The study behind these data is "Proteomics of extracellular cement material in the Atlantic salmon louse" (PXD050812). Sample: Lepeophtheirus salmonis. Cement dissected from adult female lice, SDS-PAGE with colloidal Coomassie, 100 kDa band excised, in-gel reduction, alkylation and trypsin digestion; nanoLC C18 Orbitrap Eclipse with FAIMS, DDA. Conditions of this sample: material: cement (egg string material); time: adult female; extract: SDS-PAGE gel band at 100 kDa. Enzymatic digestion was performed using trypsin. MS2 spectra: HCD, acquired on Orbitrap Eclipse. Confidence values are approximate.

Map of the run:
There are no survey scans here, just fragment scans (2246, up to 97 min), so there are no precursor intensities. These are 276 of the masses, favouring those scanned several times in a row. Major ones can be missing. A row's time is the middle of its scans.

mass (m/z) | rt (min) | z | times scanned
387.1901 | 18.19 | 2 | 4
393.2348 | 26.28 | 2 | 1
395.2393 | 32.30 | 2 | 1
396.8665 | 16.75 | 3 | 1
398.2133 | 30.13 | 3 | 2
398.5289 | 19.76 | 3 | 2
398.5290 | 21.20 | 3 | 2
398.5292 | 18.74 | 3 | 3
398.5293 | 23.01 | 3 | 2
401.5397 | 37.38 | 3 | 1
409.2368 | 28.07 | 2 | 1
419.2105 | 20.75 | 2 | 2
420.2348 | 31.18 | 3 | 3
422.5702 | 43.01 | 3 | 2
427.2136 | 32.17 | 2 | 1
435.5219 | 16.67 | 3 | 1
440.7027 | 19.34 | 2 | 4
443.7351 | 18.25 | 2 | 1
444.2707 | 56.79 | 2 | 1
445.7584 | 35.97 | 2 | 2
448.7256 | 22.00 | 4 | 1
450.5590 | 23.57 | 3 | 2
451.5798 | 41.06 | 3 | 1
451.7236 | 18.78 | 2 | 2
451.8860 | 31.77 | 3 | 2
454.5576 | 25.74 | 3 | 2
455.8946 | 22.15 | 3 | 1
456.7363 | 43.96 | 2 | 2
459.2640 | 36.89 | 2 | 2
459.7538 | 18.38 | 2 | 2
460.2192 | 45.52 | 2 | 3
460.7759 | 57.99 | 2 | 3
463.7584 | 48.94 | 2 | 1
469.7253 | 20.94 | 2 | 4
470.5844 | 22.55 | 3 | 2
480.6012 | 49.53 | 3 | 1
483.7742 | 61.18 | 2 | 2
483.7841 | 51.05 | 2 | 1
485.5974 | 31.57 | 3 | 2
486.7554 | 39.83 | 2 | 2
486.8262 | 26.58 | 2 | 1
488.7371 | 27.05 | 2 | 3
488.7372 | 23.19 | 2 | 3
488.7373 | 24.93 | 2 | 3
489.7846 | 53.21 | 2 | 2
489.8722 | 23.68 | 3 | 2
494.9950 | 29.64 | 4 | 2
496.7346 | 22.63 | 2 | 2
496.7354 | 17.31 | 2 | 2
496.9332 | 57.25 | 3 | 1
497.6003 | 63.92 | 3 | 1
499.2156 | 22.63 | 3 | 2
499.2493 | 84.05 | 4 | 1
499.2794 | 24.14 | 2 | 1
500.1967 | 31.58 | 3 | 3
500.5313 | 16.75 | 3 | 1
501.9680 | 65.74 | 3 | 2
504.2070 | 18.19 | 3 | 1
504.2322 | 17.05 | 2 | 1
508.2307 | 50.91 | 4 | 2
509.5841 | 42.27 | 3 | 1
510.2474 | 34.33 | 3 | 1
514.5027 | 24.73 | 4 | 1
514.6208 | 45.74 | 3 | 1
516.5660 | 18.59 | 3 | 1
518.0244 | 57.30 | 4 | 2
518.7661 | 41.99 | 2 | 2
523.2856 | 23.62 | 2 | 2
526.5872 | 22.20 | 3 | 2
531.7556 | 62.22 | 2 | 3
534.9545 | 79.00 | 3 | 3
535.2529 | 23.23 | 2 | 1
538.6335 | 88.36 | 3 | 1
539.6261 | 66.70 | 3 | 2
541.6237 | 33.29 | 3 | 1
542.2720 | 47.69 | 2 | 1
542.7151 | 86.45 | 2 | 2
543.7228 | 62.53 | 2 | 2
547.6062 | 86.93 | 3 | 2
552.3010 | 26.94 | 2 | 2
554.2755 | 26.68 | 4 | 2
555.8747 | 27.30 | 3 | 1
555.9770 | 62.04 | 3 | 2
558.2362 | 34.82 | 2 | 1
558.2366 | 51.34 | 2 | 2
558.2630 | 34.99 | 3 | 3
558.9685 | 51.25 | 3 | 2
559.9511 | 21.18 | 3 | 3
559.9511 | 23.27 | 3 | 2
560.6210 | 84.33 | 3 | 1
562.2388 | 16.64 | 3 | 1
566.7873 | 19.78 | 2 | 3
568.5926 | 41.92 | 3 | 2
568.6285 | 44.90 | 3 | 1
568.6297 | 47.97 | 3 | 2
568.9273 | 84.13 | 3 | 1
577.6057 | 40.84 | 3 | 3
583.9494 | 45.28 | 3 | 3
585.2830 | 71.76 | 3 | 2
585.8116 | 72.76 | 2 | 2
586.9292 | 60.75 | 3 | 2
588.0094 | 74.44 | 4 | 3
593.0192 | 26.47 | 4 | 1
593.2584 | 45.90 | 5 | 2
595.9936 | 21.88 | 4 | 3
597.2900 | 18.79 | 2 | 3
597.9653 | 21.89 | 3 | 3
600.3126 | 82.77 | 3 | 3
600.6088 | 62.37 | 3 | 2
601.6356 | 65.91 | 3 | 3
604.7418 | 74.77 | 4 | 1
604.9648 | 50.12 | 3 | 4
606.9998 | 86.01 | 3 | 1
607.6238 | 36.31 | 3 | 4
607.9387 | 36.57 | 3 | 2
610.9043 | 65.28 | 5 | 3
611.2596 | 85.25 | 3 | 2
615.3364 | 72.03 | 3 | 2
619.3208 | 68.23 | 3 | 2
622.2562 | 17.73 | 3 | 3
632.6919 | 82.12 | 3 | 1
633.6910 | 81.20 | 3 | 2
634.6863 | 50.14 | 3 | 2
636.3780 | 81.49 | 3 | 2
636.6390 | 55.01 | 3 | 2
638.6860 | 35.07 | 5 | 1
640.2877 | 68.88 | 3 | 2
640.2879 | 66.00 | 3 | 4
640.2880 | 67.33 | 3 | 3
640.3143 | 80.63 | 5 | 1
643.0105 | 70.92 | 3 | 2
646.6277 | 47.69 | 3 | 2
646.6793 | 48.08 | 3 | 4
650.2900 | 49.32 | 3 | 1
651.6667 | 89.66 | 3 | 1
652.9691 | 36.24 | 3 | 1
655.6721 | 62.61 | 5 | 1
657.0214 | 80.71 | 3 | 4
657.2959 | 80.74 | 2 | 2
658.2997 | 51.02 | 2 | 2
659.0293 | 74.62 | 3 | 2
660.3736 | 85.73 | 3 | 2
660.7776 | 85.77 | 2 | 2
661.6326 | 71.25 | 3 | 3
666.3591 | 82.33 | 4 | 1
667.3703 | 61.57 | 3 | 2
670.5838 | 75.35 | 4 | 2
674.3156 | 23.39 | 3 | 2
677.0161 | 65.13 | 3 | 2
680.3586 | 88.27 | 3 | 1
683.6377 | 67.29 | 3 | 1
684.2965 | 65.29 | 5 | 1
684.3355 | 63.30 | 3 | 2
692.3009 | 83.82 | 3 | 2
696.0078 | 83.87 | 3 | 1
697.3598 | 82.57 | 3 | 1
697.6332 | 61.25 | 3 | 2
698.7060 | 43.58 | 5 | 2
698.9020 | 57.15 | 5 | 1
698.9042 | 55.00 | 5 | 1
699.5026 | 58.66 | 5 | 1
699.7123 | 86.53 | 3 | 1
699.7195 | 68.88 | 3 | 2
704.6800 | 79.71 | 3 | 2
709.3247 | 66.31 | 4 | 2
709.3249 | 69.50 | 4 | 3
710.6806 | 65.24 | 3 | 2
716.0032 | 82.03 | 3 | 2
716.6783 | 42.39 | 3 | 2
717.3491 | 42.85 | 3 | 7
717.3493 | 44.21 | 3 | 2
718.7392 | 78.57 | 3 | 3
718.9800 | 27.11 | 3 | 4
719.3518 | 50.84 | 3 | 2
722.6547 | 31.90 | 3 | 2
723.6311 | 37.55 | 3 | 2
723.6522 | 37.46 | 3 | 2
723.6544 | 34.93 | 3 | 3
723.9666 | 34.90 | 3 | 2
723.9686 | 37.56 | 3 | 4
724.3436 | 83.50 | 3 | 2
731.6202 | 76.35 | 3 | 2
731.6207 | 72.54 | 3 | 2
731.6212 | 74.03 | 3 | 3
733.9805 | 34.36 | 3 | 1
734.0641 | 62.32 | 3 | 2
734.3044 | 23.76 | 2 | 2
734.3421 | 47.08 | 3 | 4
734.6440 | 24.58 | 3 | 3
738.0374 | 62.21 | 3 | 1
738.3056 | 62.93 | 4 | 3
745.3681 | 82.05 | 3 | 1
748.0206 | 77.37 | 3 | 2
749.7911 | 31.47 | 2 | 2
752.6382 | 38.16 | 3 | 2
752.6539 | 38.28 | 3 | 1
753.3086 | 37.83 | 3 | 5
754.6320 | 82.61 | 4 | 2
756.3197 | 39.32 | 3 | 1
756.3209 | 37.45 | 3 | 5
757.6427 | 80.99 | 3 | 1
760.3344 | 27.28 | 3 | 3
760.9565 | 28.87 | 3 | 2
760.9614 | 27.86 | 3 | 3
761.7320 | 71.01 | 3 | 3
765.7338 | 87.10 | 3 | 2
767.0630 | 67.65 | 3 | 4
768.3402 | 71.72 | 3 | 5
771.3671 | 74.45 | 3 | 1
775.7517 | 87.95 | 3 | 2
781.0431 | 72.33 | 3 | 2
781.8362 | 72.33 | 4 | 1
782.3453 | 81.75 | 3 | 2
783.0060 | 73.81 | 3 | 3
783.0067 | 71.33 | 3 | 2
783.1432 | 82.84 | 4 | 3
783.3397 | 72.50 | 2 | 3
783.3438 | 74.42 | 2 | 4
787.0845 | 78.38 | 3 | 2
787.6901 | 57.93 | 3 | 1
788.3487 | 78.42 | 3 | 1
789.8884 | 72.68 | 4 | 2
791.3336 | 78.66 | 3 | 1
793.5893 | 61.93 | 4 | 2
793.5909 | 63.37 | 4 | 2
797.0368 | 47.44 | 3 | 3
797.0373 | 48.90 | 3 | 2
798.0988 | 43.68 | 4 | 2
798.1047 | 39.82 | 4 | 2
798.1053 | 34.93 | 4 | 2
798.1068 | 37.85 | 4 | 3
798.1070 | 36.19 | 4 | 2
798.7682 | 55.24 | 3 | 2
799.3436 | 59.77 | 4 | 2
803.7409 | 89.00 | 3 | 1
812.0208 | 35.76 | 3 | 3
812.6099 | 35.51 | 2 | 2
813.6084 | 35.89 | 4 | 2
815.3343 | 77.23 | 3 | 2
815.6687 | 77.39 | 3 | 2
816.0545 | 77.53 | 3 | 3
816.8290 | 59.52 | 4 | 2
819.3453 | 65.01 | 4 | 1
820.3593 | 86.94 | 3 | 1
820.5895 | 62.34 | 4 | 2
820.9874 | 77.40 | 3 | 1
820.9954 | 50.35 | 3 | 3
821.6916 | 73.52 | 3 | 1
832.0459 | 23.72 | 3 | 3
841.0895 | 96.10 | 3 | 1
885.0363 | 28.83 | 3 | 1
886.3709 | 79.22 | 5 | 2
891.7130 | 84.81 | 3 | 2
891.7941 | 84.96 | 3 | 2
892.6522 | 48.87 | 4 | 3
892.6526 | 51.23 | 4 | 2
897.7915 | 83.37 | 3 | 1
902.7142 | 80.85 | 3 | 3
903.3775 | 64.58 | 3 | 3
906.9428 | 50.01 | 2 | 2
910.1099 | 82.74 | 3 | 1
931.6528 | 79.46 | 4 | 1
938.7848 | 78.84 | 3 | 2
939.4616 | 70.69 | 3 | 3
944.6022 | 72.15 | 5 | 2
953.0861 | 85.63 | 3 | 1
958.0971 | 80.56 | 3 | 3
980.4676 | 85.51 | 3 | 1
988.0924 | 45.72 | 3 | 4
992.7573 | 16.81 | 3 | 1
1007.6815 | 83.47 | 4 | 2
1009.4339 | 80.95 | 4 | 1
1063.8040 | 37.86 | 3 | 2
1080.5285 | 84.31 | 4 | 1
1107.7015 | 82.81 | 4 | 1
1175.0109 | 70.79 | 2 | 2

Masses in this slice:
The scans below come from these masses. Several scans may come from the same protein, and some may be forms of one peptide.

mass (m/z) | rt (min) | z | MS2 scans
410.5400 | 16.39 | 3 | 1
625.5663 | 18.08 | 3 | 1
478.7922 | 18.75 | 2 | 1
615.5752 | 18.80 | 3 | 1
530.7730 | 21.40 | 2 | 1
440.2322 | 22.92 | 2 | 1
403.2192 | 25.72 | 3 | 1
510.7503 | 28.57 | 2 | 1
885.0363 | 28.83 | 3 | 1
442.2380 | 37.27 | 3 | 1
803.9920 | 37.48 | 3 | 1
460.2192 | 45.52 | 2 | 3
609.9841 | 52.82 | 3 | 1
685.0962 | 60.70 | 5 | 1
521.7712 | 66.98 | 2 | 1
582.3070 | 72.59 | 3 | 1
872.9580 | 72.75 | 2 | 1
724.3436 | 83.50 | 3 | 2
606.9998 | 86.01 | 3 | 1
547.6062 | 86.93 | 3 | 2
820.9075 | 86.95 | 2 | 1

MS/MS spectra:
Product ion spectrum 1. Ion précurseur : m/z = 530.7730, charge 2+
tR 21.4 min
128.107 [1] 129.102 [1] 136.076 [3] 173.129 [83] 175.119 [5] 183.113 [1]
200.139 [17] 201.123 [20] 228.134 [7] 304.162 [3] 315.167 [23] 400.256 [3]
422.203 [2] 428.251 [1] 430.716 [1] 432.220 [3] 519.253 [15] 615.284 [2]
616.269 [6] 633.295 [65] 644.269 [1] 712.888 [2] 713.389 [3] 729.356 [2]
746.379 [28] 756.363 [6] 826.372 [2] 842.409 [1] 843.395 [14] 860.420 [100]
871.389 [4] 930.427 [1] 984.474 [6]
Interpreted peaks: [(175.119, "y1"), (304.162, "y2"), (432.220, "y3"), (519.253, "y4"), (633.295, "y5"), (746.379, "y6"), (860.420, "y7"), (430.716, "y7 2+"), (201.123, "b2"), (315.167, "b3"), (428.251, "b4"), (615.284, "y5-H2O"), (616.269, "y5-NH3"), (729.356, "y6-NH3"), (842.409, "y7-H2O"), (843.395, "y7-NH3"), (422.203, "y7-NH3 2+"), (183.113, "b2-H2O"), (173.129, "a2"), (400.256, "a4"), (200.139, "int IN-CO"), (228.134, "int IN")]
Best candidate: SININSQER
Reliability: 99%
Competing matches: none
Protein: ENDOU (LSAA_9773, A0A7R8CXY6)

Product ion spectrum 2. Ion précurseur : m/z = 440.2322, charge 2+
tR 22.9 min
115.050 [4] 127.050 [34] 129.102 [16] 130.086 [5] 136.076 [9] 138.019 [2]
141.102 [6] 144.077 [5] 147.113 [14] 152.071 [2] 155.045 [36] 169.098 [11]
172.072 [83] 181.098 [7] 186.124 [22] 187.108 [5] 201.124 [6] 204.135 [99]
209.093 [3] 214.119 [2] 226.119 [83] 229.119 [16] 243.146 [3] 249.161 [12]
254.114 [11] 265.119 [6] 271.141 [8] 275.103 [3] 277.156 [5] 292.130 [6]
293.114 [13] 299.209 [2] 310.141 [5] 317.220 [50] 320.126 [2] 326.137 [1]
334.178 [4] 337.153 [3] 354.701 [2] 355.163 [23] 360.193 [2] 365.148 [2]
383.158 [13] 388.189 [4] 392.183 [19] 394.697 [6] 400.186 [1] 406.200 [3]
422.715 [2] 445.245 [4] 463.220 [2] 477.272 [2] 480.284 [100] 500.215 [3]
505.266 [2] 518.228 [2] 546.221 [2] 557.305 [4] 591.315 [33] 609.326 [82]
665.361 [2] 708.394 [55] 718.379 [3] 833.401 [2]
Interpreted peaks: [(147.113, "y1"), (204.135, "y2"), (317.220, "y3"), (480.284, "y4"), (609.326, "y5"), (708.394, "y6"), (354.701, "y6 2+"), (172.072, "b2"), (271.141, "b3"), (400.186, "b4"), (129.102, "y1-H2O"), (130.086, "y1-NH3"), (186.124, "y2-H2O"), (187.108, "y2-NH3"), (299.209, "y3-H2O"), (591.315, "y5-H2O"), (155.045, "b2-NH3"), (254.114, "b3-NH3"), (383.158, "b4-NH3"), (546.221, "b5-NH3"), (144.077, "a2"), (243.146, "a3"), (201.124, "int VE-CO"), (214.119, "int NV"), (229.119, "int VE"), (249.161, "int YL-CO"), (265.119, "int EY-CO"), (275.103, "int EY-H2O"), (277.156, "int YL"), (293.114, "int EY"), (334.178, "int YLG"), (388.189, "int EYL-H2O"), (392.183, "int VEY"), (406.200, "int EYL"), (463.220, "int EYLG"), (505.266, "int VEYL"), (136.076, "immonium Y")]
Best candidate: GNVEYLGK
Reliability: 99%
Competing matches: none
Protein: ENDOU (LSAA_9773, A0A7R8CXY6)

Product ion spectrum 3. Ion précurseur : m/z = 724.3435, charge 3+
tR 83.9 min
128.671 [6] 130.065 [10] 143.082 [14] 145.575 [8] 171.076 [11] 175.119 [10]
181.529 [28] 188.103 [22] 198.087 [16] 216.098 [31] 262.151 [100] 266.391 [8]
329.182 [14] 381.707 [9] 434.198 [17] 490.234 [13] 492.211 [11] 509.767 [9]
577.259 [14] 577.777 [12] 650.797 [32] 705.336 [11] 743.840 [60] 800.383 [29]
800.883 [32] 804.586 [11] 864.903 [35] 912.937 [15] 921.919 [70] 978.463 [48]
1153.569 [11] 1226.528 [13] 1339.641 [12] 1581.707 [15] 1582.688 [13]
Interpreted peaks: [(175.119, "y1"), (262.151, "y2"), (434.198, "y4"), (492.211, "y8 2+"), (577.259, "y10 2+"), (650.797, "y11 2+"), (743.840, "y12 2+"), (800.383, "y13 2+"), (864.903, "y14 2+"), (921.919, "y15 2+"), (978.463, "y16 2+"), (216.098, "b2"), (329.182, "b3"), (198.087, "b2-H2O"), (188.103, "a2"), (800.883, "y13 2+ M+1")]
Best candidate: NTLNELWFGIYDRDGDSR
Reliability: 99%
Competing matches: none
Protein: ENDOU (LSAA_9773, A0A7R8CXY6)

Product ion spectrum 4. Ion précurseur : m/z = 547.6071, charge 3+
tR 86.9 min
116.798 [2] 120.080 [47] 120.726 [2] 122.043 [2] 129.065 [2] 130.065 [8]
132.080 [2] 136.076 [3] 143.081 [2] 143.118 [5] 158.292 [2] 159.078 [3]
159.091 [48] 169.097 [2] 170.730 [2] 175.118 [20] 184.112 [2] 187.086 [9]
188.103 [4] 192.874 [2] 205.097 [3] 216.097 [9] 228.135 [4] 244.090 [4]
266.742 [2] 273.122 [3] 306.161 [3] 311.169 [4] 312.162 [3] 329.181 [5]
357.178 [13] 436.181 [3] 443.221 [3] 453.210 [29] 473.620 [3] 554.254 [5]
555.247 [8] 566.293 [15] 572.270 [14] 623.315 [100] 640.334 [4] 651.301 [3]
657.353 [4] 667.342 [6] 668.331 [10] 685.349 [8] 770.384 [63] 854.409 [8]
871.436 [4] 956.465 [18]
Relative to scan 3, the neutral mass is about 530.21 Da lighter. Recurring here: that scan's b2, b3 and y1. Shifted by that mass, divided by the ion's charge: that scan's y10 2+ to 312.162 (y5 2+ here).
Interpreted peaks: [(175.118, "y1"), (453.210, "y3"), (566.293, "y4"), (623.315, "y5"), (312.162, "y5 2+"), (770.384, "y6"), (956.465, "y7"), (216.097, "b2"), (329.181, "b3"), (443.221, "b4"), (572.270, "b5"), (685.349, "b6"), (871.436, "b7"), (273.122, "y2-NH3"), (436.181, "y3-NH3"), (311.169, "b3-H2O"), (554.254, "b5-H2O"), (555.247, "b5-NH3"), (667.342, "b6-H2O"), (668.331, "b6-NH3"), (854.409, "b7-NH3"), (188.103, "a2"), (657.353, "a6"), (205.097, "int FG"), (228.135, "int LN"), (244.090, "int NE"), (357.178, "int LNE"), (120.080, "immonium F"), (136.076, "immonium Y"), (159.091, "immonium W")]
Best candidate: NTLNELWFGIYDR
Reliability: 99%
Competing matches: none
Protein: ENDOU (LSAA_9773, A0A7R8CXY6)

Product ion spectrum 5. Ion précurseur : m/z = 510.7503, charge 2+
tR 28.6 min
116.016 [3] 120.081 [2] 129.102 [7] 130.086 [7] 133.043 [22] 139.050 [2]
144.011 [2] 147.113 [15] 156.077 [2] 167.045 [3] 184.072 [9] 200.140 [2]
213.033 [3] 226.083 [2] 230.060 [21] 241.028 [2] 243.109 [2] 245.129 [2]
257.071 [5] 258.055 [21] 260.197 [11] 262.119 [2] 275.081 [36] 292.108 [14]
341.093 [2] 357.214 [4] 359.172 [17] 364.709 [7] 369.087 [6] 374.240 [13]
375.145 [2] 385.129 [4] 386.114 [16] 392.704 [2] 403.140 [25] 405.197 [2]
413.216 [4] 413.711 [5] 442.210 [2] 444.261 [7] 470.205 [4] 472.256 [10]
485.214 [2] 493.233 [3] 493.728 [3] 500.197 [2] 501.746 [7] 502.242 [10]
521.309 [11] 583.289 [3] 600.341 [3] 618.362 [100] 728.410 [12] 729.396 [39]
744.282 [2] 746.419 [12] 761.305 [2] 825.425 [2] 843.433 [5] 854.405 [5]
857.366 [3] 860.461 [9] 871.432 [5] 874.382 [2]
Interpreted peaks: [(147.113, "y1"), (260.197, "y2"), (374.240, "y3"), (521.309, "y4"), (618.362, "y5"), (746.419, "y6"), (860.461, "y7"), (275.081, "b2"), (403.140, "b3"), (500.197, "b4"), (761.305, "b6"), (874.382, "b7"), (129.102, "y1-H2O"), (130.086, "y1-NH3"), (357.214, "y3-NH3"), (729.396, "y6-NH3"), (843.433, "y7-NH3"), (257.071, "b2-H2O"), (258.055, "b2-NH3"), (385.129, "b3-H2O"), (386.114, "b3-NH3"), (744.282, "b6-NH3"), (857.366, "b7-NH3"), (133.043, "a1"), (375.145, "a3"), (501.746, "parent-H2O 2+"), (502.242, "parent-NH3 2+"), (243.109, "int NQ"), (245.129, "int PF"), (262.119, "int FN"), (359.172, "int PFN"), (472.256, "int PFNI"), (120.081, "immonium F")]
Best candidate: C(+57.02)NQPFNIK
Reliability: 99%
Competing matches: none
Protein: ENDOU (LSAA_9773, A0A7R8CXY6)

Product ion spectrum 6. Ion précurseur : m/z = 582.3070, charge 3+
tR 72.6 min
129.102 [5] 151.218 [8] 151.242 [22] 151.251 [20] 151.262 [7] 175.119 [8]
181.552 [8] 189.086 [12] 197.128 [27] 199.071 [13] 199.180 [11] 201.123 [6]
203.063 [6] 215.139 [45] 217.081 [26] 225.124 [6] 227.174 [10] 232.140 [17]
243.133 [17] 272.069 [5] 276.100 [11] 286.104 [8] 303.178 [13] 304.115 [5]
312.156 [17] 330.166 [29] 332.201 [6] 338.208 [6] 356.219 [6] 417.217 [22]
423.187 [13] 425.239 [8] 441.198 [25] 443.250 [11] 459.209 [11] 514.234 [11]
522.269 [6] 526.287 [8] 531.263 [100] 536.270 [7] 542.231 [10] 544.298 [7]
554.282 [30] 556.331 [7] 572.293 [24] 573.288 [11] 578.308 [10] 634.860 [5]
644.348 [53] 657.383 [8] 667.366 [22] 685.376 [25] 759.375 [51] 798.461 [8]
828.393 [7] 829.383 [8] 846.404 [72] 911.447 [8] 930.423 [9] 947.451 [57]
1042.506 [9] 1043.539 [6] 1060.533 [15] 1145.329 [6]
Interpreted peaks: [(175.119, "y1"), (232.140, "y2"), (303.178, "y3"), (417.217, "y4"), (531.263, "y5"), (644.348, "y6"), (759.375, "y7"), (846.404, "y8"), (947.451, "y9"), (1060.533, "y10"), (243.133, "b2"), (330.166, "b3"), (459.209, "b4"), (572.293, "b5"), (685.376, "b6"), (798.461, "b7"), (514.234, "y5-NH3"), (828.393, "y8-H2O"), (829.383, "y8-NH3"), (930.423, "y9-NH3"), (578.308, "y11-H2O 2+"), (225.124, "b2-H2O"), (312.156, "b3-H2O"), (441.198, "b4-H2O"), (554.282, "b5-H2O"), (667.366, "b6-H2O"), (215.139, "a2"), (544.298, "a5"), (657.383, "a6"), (189.086, "int TS"), (199.071, "int SE-H2O"), (199.180, "int LL-CO"), (201.123, "int IS"), (217.081, "int SE"), (227.174, "int LL"), (286.104, "int TSD-H2O"), (304.115, "int TSD"), (338.208, "int ELL-H2O"), (356.219, "int ELL"), (443.250, "int ISEL")]
Best candidate: EISELLLTSDINNAGR
Reliability: 99%
Competing matches: none
Protein: ENDOU (LSAA_9773, A0A7R8CXY6)

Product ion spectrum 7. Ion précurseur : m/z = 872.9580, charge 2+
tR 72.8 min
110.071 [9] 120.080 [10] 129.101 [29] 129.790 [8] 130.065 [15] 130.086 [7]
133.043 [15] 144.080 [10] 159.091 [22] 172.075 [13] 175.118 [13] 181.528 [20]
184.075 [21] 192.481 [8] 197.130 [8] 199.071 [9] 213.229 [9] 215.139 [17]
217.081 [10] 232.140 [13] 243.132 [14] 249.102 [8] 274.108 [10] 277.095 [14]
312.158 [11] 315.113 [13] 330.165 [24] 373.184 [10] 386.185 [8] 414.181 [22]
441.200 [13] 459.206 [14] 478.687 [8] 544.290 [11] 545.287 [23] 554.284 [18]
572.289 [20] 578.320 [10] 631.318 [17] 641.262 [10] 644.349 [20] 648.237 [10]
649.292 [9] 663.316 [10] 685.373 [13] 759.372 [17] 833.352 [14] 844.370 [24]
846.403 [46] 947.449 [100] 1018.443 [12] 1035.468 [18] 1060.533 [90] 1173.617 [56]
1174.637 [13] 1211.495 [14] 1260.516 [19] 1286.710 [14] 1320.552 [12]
Same neutral mass as scan 6, at another charge and at about the same time. Recurring here: scan 6's b6, y1, y2, y6, y7, y8, y9 and y10.
Interpreted peaks: [(175.118, "y1"), (232.140, "y2"), (644.349, "y6"), (759.372, "y7"), (846.403, "y8"), (947.449, "y9"), (1060.533, "y10"), (1173.617, "y11"), (1286.710, "y12"), (243.132, "b2"), (330.165, "b3"), (459.206, "b4"), (572.289, "b5"), (685.373, "b6"), (441.200, "b4-H2O"), (554.284, "b5-H2O"), (215.139, "a2"), (199.071, "int SE-H2O"), (217.081, "int SE")]
Best candidate: EISELLLTSDINNAGR
Reliability: 99%
Competing matches: none
Protein: ENDOU (LSAA_9773, A0A7R8CXY6)

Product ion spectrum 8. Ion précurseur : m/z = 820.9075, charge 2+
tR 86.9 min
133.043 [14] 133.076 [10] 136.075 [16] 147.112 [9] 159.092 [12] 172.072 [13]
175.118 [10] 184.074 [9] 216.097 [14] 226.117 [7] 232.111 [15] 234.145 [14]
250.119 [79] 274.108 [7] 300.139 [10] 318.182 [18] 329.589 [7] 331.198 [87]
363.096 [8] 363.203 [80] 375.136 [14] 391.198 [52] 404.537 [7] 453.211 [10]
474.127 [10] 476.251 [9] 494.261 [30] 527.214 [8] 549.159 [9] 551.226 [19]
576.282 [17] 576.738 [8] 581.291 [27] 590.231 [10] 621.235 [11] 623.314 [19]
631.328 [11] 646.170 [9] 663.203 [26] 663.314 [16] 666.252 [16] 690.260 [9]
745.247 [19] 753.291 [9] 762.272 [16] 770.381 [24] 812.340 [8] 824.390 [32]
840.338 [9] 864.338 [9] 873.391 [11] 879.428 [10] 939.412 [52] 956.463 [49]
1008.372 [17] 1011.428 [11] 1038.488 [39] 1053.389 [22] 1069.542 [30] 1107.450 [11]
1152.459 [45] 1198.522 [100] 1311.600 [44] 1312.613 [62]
The same neutral mass as scan 4, at another charge and at about the same time. Shared peaks include scan 4's b2, y1, y3, y5, y6 and y7.
Interpreted peaks: [(175.118, "y1"), (453.211, "y3"), (623.314, "y5"), (770.381, "y6"), (956.463, "y7"), (1069.542, "y8"), (1312.613, "y10"), (216.097, "b2"), (136.075, "immonium Y"), (159.092, "immonium W")]
Best candidate: NTLNELWFGIYDR
Reliability: 99%
Competing matches: none
Protein: ENDOU (LSAA_9773, A0A7R8CXY6)

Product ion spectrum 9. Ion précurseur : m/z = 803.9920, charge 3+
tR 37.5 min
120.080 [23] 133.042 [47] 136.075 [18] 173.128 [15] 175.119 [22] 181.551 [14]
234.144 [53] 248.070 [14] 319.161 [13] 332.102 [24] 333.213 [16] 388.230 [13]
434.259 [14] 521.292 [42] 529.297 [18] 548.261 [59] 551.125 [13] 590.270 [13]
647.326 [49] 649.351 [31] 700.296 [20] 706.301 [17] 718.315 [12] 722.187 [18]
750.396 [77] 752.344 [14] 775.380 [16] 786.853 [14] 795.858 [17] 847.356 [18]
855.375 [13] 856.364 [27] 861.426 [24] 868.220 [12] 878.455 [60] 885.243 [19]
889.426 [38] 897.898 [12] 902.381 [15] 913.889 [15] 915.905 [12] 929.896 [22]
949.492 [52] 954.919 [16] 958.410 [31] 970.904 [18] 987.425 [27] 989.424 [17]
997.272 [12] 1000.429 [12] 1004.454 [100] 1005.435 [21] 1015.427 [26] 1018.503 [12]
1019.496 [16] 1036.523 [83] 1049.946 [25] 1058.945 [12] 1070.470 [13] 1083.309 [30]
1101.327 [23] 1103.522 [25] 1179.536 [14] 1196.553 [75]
Interpreted peaks: [(234.144, "y2"), (333.213, "y3"), (434.259, "y4"), (521.292, "y5"), (649.351, "y6"), (750.396, "y7"), (878.455, "y8"), (949.492, "y9"), (1036.523, "y10"), (1196.553, "y11"), (332.102, "b3"), (722.187, "b6"), (885.243, "b7"), (1101.327, "b9"), (861.426, "y8-NH3"), (1019.496, "y10-NH3"), (1179.536, "y11-NH3"), (590.270, "y11-NH3 2+"), (868.220, "b7-NH3"), (997.272, "b8-NH3"), (1083.309, "b9-H2O"), (248.070, "int C(+57.02)S"), (551.125, "int C(+57.02)C(+57.02)DD"), (133.042, "immonium C(cam)"), (136.075, "immonium Y")]
Best candidate: GNC(+57.02)C(+57.02)DDYESLC(+57.02)SAQTQSTVSK
Reliability: 99%
Competing matches: none
Protein: ENDOU (LSAA_9773, A0A7R8CXY6)

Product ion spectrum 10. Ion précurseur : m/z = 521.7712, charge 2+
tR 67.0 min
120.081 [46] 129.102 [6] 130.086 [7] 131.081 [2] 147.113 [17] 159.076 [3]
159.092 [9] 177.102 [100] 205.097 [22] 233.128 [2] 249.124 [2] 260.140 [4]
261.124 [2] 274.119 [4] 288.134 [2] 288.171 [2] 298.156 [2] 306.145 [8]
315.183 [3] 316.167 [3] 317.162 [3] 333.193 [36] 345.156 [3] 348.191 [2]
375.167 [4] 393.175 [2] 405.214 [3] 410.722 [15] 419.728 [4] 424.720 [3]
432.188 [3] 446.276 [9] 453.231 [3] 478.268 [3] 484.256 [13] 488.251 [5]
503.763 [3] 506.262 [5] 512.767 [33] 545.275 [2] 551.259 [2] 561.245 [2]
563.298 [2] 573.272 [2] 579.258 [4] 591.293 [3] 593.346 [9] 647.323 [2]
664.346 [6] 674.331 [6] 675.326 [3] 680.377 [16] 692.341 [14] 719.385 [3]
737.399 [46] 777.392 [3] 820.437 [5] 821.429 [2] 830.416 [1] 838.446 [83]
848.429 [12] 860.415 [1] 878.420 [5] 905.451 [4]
Interpreted peaks: [(147.113, "y1"), (333.193, "y2"), (446.276, "y3"), (593.346, "y4"), (680.377, "y5"), (737.399, "y6"), (838.446, "y7"), (419.728, "y7 2+"), (205.097, "b2"), (306.145, "b3"), (129.102, "y1-H2O"), (130.086, "y1-NH3"), (315.183, "y2-H2O"), (316.167, "y2-NH3"), (719.385, "y6-H2O"), (820.437, "y7-H2O"), (410.722, "y7-H2O 2+"), (484.256, "y8-H2O 2+"), (288.134, "b3-H2O"), (345.156, "b4-H2O"), (432.188, "b5-H2O"), (579.258, "b6-H2O"), (692.341, "b7-H2O"), (878.420, "b8-H2O"), (177.102, "a2"), (512.767, "parent-H2O 2+"), (131.081, "int TG-CO"), (159.076, "int TG"), (249.124, "int FT"), (348.191, "int SFL"), (393.175, "int FTGS"), (405.214, "int GSFL"), (120.081, "immonium F"), (159.092, "immonium W")]
Best candidate: GFTGSFLWK
Reliability: 99%
Competing matches: none
Protein: ENDOU (LSAA_9773, A0A7R8CXY6)

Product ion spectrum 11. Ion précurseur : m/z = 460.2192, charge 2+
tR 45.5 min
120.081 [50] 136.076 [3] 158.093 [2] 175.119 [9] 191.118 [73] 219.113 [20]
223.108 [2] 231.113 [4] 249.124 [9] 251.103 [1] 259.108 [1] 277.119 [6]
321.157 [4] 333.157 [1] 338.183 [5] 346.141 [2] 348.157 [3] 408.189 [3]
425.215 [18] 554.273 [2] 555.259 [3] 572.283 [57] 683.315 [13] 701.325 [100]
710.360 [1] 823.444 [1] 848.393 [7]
Interpreted peaks: [(175.119, "y1"), (338.183, "y2"), (425.215, "y3"), (572.283, "y4"), (701.325, "y5"), (848.393, "y6"), (219.113, "b2"), (348.157, "b3"), (158.093, "y1-NH3"), (321.157, "y2-NH3"), (408.189, "y3-NH3"), (554.273, "y4-H2O"), (555.259, "y4-NH3"), (683.315, "y5-H2O"), (191.118, "a2"), (223.108, "int SY-CO"), (249.124, "int FE-CO"), (251.103, "int SY"), (259.108, "int FE-H2O"), (277.119, "int FE"), (120.081, "immonium F"), (136.076, "immonium Y")]
Best candidate: AFEFSYR
Reliability: 99%
Competing matches: none
Protein: ENDOU (LSAA_9773, A0A7R8CXY6)

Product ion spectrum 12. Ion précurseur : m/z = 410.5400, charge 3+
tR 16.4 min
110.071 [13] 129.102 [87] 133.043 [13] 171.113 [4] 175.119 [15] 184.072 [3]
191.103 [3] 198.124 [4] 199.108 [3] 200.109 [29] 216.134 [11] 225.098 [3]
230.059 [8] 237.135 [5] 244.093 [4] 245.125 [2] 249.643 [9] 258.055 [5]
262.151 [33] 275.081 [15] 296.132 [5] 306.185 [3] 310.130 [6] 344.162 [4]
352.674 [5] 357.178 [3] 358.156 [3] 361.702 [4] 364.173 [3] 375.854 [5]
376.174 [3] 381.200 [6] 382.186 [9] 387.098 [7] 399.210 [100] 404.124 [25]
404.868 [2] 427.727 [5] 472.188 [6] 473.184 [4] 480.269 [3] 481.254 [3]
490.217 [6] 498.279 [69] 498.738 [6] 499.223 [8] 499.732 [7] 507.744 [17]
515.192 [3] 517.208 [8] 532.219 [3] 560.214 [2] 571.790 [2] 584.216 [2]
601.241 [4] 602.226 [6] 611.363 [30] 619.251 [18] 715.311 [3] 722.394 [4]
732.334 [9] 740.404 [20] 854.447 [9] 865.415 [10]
Interpreted peaks: [(175.119, "y1"), (262.151, "y2"), (399.210, "y3"), (200.109, "y3 2+"), (498.279, "y4"), (249.643, "y4 2+"), (611.363, "y5"), (306.185, "y5 2+"), (740.404, "y6"), (854.447, "y7"), (427.727, "y7 2+"), (507.744, "y8 2+"), (571.790, "y9 2+"), (216.134, "b2"), (619.251, "b5"), (310.130, "b5 2+"), (732.334, "b6"), (245.125, "y2-NH3"), (381.200, "y3-H2O"), (382.186, "y3-NH3"), (191.103, "y3-H2O 2+"), (480.269, "y4-H2O"), (481.254, "y4-NH3"), (722.394, "y6-H2O"), (361.702, "y6-H2O 2+"), (498.738, "y8-H2O 2+"), (198.124, "b2-H2O"), (199.108, "b2-NH3"), (358.156, "b3-H2O"), (473.184, "b4-NH3"), (601.241, "b5-H2O"), (602.226, "b5-NH3"), (715.311, "b6-NH3"), (404.868, "parent-NH3 3+"), (225.098, "int HS"), (237.135, "int VH"), (244.093, "int NE"), (275.081, "int C(+57.02)N"), (357.178, "int NEL"), (404.124, "int C(+57.02)NE"), (517.208, "int C(+57.02)NEL"), (532.219, "int KC(+57.02)NE"), (110.071, "immonium H"), (133.043, "immonium C(cam)")]
Best candidate: SKC(+57.02)NELVHSR
Reliability: 99%
Competing matches: none
Protein: ENDOU (LSAA_9773, A0A7R8CXY6)

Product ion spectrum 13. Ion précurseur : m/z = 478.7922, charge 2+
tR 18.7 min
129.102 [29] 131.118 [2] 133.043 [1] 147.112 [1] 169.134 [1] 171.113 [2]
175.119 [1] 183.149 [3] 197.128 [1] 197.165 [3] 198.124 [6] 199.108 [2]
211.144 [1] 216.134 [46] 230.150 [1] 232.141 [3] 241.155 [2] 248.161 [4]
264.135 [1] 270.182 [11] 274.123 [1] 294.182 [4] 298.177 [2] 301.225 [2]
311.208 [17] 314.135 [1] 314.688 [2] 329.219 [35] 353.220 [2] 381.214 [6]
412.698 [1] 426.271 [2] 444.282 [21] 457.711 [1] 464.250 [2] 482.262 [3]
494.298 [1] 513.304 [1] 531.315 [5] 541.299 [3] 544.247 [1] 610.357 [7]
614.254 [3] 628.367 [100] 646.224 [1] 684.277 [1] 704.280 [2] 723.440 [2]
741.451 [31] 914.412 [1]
Interpreted peaks: [(147.112, "y1"), (248.161, "y2"), (444.282, "y4"), (531.315, "y5"), (628.367, "y6"), (314.688, "y6 2+"), (741.451, "y7"), (216.134, "b2"), (329.219, "b3"), (426.271, "b4"), (513.304, "b5"), (610.357, "b6"), (129.102, "y1-H2O"), (230.150, "y2-H2O"), (723.440, "y7-H2O"), (198.124, "b2-H2O"), (199.108, "b2-NH3"), (311.208, "b3-H2O"), (301.225, "a3"), (169.134, "int PV-CO"), (183.149, "int IP-CO"), (197.128, "int PV"), (211.144, "int IP"), (298.177, "int IPS"), (381.214, "int PSPV"), (482.262, "int PSPVT")]
Best candidate: SKIPSPVTK
Reliability: 99%
Competing matches: none
Protein: ENDOU (LSAA_9773, A0A7R8CXY6)

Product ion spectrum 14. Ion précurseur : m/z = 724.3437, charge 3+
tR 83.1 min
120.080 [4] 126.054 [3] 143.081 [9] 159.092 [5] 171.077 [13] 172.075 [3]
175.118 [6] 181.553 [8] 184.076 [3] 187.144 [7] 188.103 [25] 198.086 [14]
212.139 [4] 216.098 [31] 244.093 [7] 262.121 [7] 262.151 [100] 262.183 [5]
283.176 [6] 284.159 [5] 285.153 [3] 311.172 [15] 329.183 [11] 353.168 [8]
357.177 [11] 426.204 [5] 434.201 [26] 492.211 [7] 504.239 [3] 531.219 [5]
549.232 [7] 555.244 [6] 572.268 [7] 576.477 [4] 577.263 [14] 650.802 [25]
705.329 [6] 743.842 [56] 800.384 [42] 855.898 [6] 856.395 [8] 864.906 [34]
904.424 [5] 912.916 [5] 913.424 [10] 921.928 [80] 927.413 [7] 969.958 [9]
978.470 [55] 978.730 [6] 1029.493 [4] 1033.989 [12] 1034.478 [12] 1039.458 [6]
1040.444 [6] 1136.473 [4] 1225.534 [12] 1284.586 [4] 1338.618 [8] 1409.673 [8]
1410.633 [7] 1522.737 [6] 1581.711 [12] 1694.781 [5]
The same precursor as scan 3. Shared peaks include scan 3's y8 2+, y10 2+, y11 2+, y12 2+, y13 2+, y14 2+, y15 2+ and y16 2+.
Interpreted peaks: [(175.118, "y1"), (262.151, "y2"), (434.201, "y4"), (549.232, "y5"), (705.329, "y6"), (353.168, "y6 2+"), (492.211, "y8 2+"), (577.263, "y10 2+"), (650.802, "y11 2+"), (743.842, "y12 2+"), (800.384, "y13 2+"), (864.906, "y14 2+"), (921.928, "y15 2+"), (978.470, "y16 2+"), (216.098, "b2"), (329.183, "b3"), (572.268, "b5"), (531.219, "y5-H2O"), (855.898, "y14-H2O 2+"), (856.395, "y14-NH3 2+"), (912.916, "y15-H2O 2+"), (913.424, "y15-NH3 2+"), (969.958, "y16-NH3 2+"), (198.086, "b2-H2O"), (311.172, "b3-H2O"), (426.204, "b4-NH3"), (555.244, "b5-NH3"), (188.103, "a2"), (244.093, "int NE"), (357.177, "int LNE"), (120.080, "immonium F"), (159.092, "immonium W")]
Best candidate: NTLNELWFGIYDRDGDSR
Reliability: 99%
Competing matches: none
Protein: ENDOU (LSAA_9773, A0A7R8CXY6)

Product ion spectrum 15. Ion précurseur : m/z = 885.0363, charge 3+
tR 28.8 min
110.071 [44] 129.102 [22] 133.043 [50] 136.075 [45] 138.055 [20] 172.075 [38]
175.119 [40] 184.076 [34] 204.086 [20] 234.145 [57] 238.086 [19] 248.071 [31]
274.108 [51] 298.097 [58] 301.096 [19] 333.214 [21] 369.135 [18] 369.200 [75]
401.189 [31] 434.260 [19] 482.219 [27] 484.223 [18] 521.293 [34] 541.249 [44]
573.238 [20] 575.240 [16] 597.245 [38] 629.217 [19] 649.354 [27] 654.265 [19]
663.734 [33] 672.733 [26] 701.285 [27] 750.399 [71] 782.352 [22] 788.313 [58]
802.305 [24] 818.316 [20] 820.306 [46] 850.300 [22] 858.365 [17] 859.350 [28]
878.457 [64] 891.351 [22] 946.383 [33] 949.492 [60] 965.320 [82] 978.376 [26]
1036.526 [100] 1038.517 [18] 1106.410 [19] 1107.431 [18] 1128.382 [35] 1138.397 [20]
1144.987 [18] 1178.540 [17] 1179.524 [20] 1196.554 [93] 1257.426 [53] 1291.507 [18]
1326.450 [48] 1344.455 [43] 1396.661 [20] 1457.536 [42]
Compared with scan 9, this peptide measures about 243.13 Da heavier. Shared peaks include that scan's y4, y5, y6, y7, y8, y9, y10 and y11. Shifted by that mass: scan 9's b3 to 575.240 (b5 here), b6 to 965.320 (b8 here), b7 to 1128.382 (b9 here), b9 to 1344.455 (b11 here).
Interpreted peaks: [(234.145, "y2"), (333.214, "y3"), (434.260, "y4"), (521.293, "y5"), (649.354, "y6"), (750.399, "y7"), (878.457, "y8"), (949.492, "y9"), (1036.526, "y10"), (1196.554, "y11"), (1396.661, "y13"), (575.240, "b5"), (850.300, "b7"), (965.320, "b8"), (1128.382, "b9"), (1257.426, "b10"), (629.217, "b10 2+"), (1344.455, "b11"), (672.733, "b11 2+"), (1457.536, "b12"), (129.102, "y1-H2O"), (1178.540, "y11-H2O"), (1179.524, "y11-NH3"), (1326.450, "b11-H2O"), (248.071, "int C(+57.02)S"), (133.043, "immonium C(cam)"), (136.075, "immonium Y")]
Best candidate: SRGNC(+57.02)C(+57.02)DDYESLC(+57.02)SAQTQSTVSK
Reliability: 99%
Competing matches: none
Protein: ENDOU (LSAA_9773, A0A7R8CXY6)

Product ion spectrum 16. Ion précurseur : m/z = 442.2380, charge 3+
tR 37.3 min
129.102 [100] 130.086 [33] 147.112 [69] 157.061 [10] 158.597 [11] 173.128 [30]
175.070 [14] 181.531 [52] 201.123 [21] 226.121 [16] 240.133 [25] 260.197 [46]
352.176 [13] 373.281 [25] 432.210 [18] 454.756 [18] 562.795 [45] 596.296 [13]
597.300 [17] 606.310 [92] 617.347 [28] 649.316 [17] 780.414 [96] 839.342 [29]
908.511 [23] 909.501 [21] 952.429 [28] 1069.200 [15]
Interpreted peaks: [(147.112, "y1"), (260.197, "y2"), (373.281, "y3"), (617.347, "y5"), (780.414, "y6"), (908.511, "y7"), (454.756, "y7 2+"), (562.795, "y9 2+"), (606.310, "y10 2+"), (201.123, "b2"), (952.429, "b8"), (129.102, "y1-H2O"), (130.086, "y1-NH3"), (597.300, "y10-H2O 2+"), (173.128, "a2"), (157.061, "int SS-H2O"), (175.070, "int SS"), (432.210, "int SSEK")]
Best candidate: ISSEKYEDLLK
Reliability: 99%
Competing matches: none
Protein: Cellular retinoic acid binding protein 2 [Jaculus jaculus] (RABP2, A7TZ46)

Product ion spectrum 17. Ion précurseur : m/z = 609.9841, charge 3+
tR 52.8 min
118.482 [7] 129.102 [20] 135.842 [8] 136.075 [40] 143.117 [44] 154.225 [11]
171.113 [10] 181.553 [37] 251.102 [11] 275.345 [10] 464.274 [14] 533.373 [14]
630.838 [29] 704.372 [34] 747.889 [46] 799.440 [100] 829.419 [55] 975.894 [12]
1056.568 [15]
Interpreted peaks: [(799.440, "y7"), (464.274, "y8 2+"), (630.838, "y11 2+"), (704.372, "y12 2+"), (747.889, "y13 2+"), (829.419, "y14 2+"), (171.113, "b2"), (143.117, "a2"), (251.102, "int YS"), (136.075, "immonium Y")]
Best candidate: GIYSFGFEKPSAIQQR
Reliability: 90%
Competing matches: none
Protein: RNA helicase (LSAA_8657, A0A7R8CTB9)

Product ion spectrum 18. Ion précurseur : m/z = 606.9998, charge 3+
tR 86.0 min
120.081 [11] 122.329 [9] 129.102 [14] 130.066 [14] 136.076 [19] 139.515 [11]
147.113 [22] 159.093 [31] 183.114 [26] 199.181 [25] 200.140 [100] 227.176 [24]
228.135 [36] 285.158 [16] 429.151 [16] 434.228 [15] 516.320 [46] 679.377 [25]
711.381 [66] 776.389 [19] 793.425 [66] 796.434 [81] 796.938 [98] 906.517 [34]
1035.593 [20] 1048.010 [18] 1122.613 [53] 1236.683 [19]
Interpreted peaks: [(147.113, "y1"), (1122.613, "y9"), (711.381, "y12 2+"), (796.434, "y14 2+"), (228.135, "b2"), (285.158, "b3"), (129.102, "y1-H2O"), (679.377, "b7-H2O"), (200.140, "a2"), (199.181, "int LL-CO"), (227.176, "int LL"), (120.081, "immonium F"), (796.938, "y14 2+ M+1")]
Best candidate: NLGLGELSEFEKELLK
Reliability: 90%
Competing matches: none
Protein: Malate dehydrogenase, mitochondrial (LSAA_12924, A0A7R8D1N0)

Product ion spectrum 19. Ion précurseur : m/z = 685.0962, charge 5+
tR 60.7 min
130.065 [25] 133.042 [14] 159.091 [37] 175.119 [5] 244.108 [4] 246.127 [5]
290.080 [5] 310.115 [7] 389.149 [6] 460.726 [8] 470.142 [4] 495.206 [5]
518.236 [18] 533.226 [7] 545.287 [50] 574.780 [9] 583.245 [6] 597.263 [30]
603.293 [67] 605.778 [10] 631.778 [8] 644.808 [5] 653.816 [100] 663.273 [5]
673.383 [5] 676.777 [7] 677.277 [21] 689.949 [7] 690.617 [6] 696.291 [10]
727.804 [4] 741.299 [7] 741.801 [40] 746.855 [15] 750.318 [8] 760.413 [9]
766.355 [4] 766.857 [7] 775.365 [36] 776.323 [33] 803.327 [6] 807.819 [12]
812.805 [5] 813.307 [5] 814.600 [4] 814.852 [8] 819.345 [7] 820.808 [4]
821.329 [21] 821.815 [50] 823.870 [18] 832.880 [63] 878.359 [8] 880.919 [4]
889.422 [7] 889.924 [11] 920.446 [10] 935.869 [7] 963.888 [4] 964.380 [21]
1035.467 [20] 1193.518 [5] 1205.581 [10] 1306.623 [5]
Interpreted peaks: none
Best candidate: unknown
A peptide near this m/z would explain some peaks: NGHC(+57.02)ITHPFQC(+57.02)EC(+57.02)IDGWTGLDC(+57.02)SKPIC(+57.02)R, 5+, precursor 684.50. Ions: y1 175.119, y4 545.287, y5 673.383, y6 760.413, y7 920.446, y8 1035.467, y10 1205.581, y11 1306.623

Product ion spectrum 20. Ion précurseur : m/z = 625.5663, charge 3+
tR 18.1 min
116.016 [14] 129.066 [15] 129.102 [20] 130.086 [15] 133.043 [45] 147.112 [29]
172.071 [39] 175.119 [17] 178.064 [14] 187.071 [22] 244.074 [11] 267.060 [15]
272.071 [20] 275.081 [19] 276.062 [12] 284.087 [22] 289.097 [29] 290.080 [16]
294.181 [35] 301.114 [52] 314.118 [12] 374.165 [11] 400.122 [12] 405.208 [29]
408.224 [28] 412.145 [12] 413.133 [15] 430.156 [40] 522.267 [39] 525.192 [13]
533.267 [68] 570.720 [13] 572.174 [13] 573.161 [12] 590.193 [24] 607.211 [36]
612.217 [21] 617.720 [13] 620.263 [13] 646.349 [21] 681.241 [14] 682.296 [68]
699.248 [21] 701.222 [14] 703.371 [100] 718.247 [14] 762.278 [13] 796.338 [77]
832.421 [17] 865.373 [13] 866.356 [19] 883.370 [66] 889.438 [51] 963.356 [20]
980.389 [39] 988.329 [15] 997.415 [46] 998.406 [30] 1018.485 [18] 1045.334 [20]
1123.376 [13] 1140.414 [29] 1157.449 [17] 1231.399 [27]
Interpreted peaks: [(147.112, "y1"), (294.181, "y2"), (408.224, "y3"), (522.267, "y4"), (682.296, "y5"), (796.338, "y6"), (883.370, "y7"), (997.415, "y8"), (1157.449, "y9"), (172.071, "b2"), (301.114, "b3"), (430.156, "b4"), (590.193, "b5"), (718.247, "b6"), (129.102, "y1-H2O"), (130.086, "y1-NH3"), (980.389, "y8-NH3"), (1140.414, "y9-NH3"), (284.087, "b3-NH3"), (412.145, "b4-H2O"), (413.133, "b4-NH3"), (572.174, "b5-H2O"), (573.161, "b5-NH3"), (701.222, "b6-NH3"), (187.071, "int GE"), (272.071, "int EC(+57.02)-H2O"), (275.081, "int C(+57.02)N"), (289.097, "int C(+57.02)Q"), (290.080, "int EC(+57.02)"), (133.043, "immonium C(cam)")]
Best candidate: NGEEC(+57.02)QC(+57.02)NSNC(+57.02)NNFK
Reliability: 99%
Competing matches: none
Protein: ENDOU (LSAA_9773, A0A7R8CXY6)

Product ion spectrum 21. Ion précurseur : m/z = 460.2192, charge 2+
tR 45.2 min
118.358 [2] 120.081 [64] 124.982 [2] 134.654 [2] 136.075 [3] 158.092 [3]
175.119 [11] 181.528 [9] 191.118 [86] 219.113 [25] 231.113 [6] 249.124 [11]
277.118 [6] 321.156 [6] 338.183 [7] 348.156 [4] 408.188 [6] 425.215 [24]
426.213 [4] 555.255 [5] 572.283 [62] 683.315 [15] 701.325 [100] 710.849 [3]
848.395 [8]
Same precursor as scan 11 and at about the same time. Shared peaks include that scan's b2, b3, y1, y2, y3, y4, y5 and y6.
Interpreted peaks: [(175.119, "y1"), (338.183, "y2"), (425.215, "y3"), (572.283, "y4"), (701.325, "y5"), (848.395, "y6"), (219.113, "b2"), (348.156, "b3"), (158.092, "y1-NH3"), (321.156, "y2-NH3"), (408.188, "y3-NH3"), (555.255, "y4-NH3"), (683.315, "y5-H2O"), (191.118, "a2"), (249.124, "int FE-CO"), (277.118, "int FE"), (120.081, "immonium F"), (136.075, "immonium Y")]
Best candidate: AFEFSYR
Reliability: 99%
Competing matches: none
Protein: ENDOU (LSAA_9773, A0A7R8CXY6)

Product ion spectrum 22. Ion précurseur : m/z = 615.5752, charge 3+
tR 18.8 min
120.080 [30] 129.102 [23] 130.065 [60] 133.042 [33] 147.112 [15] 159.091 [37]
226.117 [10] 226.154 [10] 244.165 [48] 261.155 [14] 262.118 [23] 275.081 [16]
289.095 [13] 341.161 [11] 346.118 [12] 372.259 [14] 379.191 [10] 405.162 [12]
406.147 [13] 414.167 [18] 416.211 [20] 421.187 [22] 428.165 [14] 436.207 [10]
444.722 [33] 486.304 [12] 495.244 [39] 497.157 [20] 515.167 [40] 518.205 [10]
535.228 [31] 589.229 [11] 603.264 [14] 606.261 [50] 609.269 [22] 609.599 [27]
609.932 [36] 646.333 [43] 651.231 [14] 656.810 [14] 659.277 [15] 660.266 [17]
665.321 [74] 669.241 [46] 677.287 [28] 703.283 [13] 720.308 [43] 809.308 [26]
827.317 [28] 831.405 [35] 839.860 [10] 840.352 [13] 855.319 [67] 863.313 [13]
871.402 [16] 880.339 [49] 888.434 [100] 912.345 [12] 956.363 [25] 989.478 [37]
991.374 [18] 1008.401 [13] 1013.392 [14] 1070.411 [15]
Interpreted peaks: [(147.112, "y1"), (261.155, "y2"), (421.187, "y3"), (535.228, "y4"), (720.308, "y6"), (880.339, "y7"), (1008.401, "y8"), (262.118, "b2"), (677.287, "b6"), (129.102, "y1-H2O"), (518.205, "y4-NH3"), (703.283, "y6-NH3"), (863.313, "y7-NH3"), (991.374, "y8-NH3"), (589.229, "b5-NH3"), (659.277, "b6-H2O"), (660.266, "b6-NH3"), (346.118, "int NAC(+57.02)"), (120.080, "immonium F"), (133.042, "immonium C(cam)")]
Best candidate: FNTENAC(+57.02)QC(+57.02)NANC(+57.02)NK
Reliability: 99%
Competing matches: none
Protein: ENDOU (LSAA_9773, A0A7R8CXY6)

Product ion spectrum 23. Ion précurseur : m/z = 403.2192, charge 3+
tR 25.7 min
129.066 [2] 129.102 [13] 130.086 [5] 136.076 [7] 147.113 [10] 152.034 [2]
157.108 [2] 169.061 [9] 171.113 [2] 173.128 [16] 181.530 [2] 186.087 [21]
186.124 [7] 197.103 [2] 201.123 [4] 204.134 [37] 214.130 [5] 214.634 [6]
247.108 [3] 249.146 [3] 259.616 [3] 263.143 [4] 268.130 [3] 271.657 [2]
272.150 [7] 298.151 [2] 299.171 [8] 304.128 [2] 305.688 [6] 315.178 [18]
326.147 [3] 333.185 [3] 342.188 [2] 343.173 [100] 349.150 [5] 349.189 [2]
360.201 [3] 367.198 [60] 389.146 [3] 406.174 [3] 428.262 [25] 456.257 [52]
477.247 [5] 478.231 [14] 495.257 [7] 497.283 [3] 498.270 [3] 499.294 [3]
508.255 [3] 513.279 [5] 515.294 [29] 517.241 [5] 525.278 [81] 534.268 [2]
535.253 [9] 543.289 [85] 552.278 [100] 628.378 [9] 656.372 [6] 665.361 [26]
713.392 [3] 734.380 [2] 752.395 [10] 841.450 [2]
Interpreted peaks: [(147.113, "y1"), (204.134, "y2"), (367.198, "y3"), (495.257, "y4"), (552.278, "y5"), (665.361, "y6"), (333.185, "y6 2+"), (752.395, "y7"), (214.130, "b2"), (343.173, "b3"), (456.257, "b4"), (543.289, "b5"), (272.150, "b5 2+"), (656.372, "b6"), (713.392, "b7"), (841.450, "b8"), (129.102, "y1-H2O"), (130.086, "y1-NH3"), (186.124, "y2-H2O"), (349.189, "y3-H2O"), (477.247, "y4-H2O"), (478.231, "y4-NH3"), (535.253, "y5-NH3"), (268.130, "y5-NH3 2+"), (734.380, "y7-H2O"), (197.103, "b2-NH3"), (326.147, "b3-NH3"), (525.278, "b5-H2O"), (263.143, "b5-H2O 2+"), (315.178, "a3"), (428.262, "a4"), (515.294, "a5"), (628.378, "a6"), (171.113, "int LG"), (173.128, "int IS-CO"), (186.087, "int GQ"), (201.123, "int IS"), (299.171, "int LGQ"), (349.150, "int GQY"), (406.174, "int GQYG"), (136.076, "immonium Y")]
Best candidate: RGEISLGQYGK
Reliability: 99%
Competing matches: none
Protein: ENDOU (LSAA_9773, A0A7R8CXY6)

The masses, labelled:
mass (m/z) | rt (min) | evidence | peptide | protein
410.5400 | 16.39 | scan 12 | SKC(+57.02)NELVHSR | ENDOU (A0A7R8CXY6)
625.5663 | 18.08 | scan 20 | NGEEC(+57.02)QC(+57.02)NSNC(+57.02)NNFK | ENDOU (A0A7R8CXY6)
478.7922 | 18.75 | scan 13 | SKIPSPVTK | ENDOU (A0A7R8CXY6)
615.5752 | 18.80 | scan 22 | FNTENAC(+57.02)QC(+57.02)NANC(+57.02)NK | ENDOU (A0A7R8CXY6)
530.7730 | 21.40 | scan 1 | SININSQER | ENDOU (A0A7R8CXY6)
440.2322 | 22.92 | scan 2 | GNVEYLGK | ENDOU (A0A7R8CXY6)
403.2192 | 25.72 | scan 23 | RGEISLGQYGK | ENDOU (A0A7R8CXY6)
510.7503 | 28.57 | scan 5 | C(+57.02)NQPFNIK | ENDOU (A0A7R8CXY6)
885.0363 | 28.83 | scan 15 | SRGNC(+57.02)C(+57.02)DDYESLC(+57.02)SAQTQSTVSK | ENDOU (A0A7R8CXY6)
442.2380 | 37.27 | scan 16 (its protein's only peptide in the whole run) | ISSEKYEDLLK | RABP2 (rests on one peptide)
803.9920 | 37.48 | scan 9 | GNC(+57.02)C(+57.02)DDYESLC(+57.02)SAQTQSTVSK | ENDOU (A0A7R8CXY6)
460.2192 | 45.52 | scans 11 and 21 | AFEFSYR | ENDOU (A0A7R8CXY6)
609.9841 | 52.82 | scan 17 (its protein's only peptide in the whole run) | GIYSFGFEKPSAIQQR | RNA helicase (A0A7R8CTB9) (rests on one peptide)
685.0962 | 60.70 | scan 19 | unlabelled | -
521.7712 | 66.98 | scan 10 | GFTGSFLWK | ENDOU (A0A7R8CXY6)
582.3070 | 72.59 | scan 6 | EISELLLTSDINNAGR | ENDOU (A0A7R8CXY6)
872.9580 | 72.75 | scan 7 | EISELLLTSDINNAGR | ENDOU (A0A7R8CXY6)
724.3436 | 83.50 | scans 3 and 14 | NTLNELWFGIYDRDGDSR | ENDOU (A0A7R8CXY6)
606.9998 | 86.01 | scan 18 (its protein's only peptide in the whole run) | NLGLGELSEFEKELLK | Malate dehydrogenase, mitochondrial (A0A7R8D1N0) (rests on one peptide)
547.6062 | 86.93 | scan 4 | NTLNELWFGIYDR | ENDOU (A0A7R8CXY6)
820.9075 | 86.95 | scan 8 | NTLNELWFGIYDR | ENDOU (A0A7R8CXY6)

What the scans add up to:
- Scans 1, 2, 3, 4, 5, 6, 7, 8, 9, 10, 11, 12, 13, 14, 15, 20, 21, 22 and 23: 15 peptides of ENDOU (LSAA_9773, A0A7R8CXY6). These scans cover residues 79-101, 113-120, 172-186, 287-301, 331-340, 365-373, 427-451, 477-494, 532-559 and 606-612 of its 624 residues.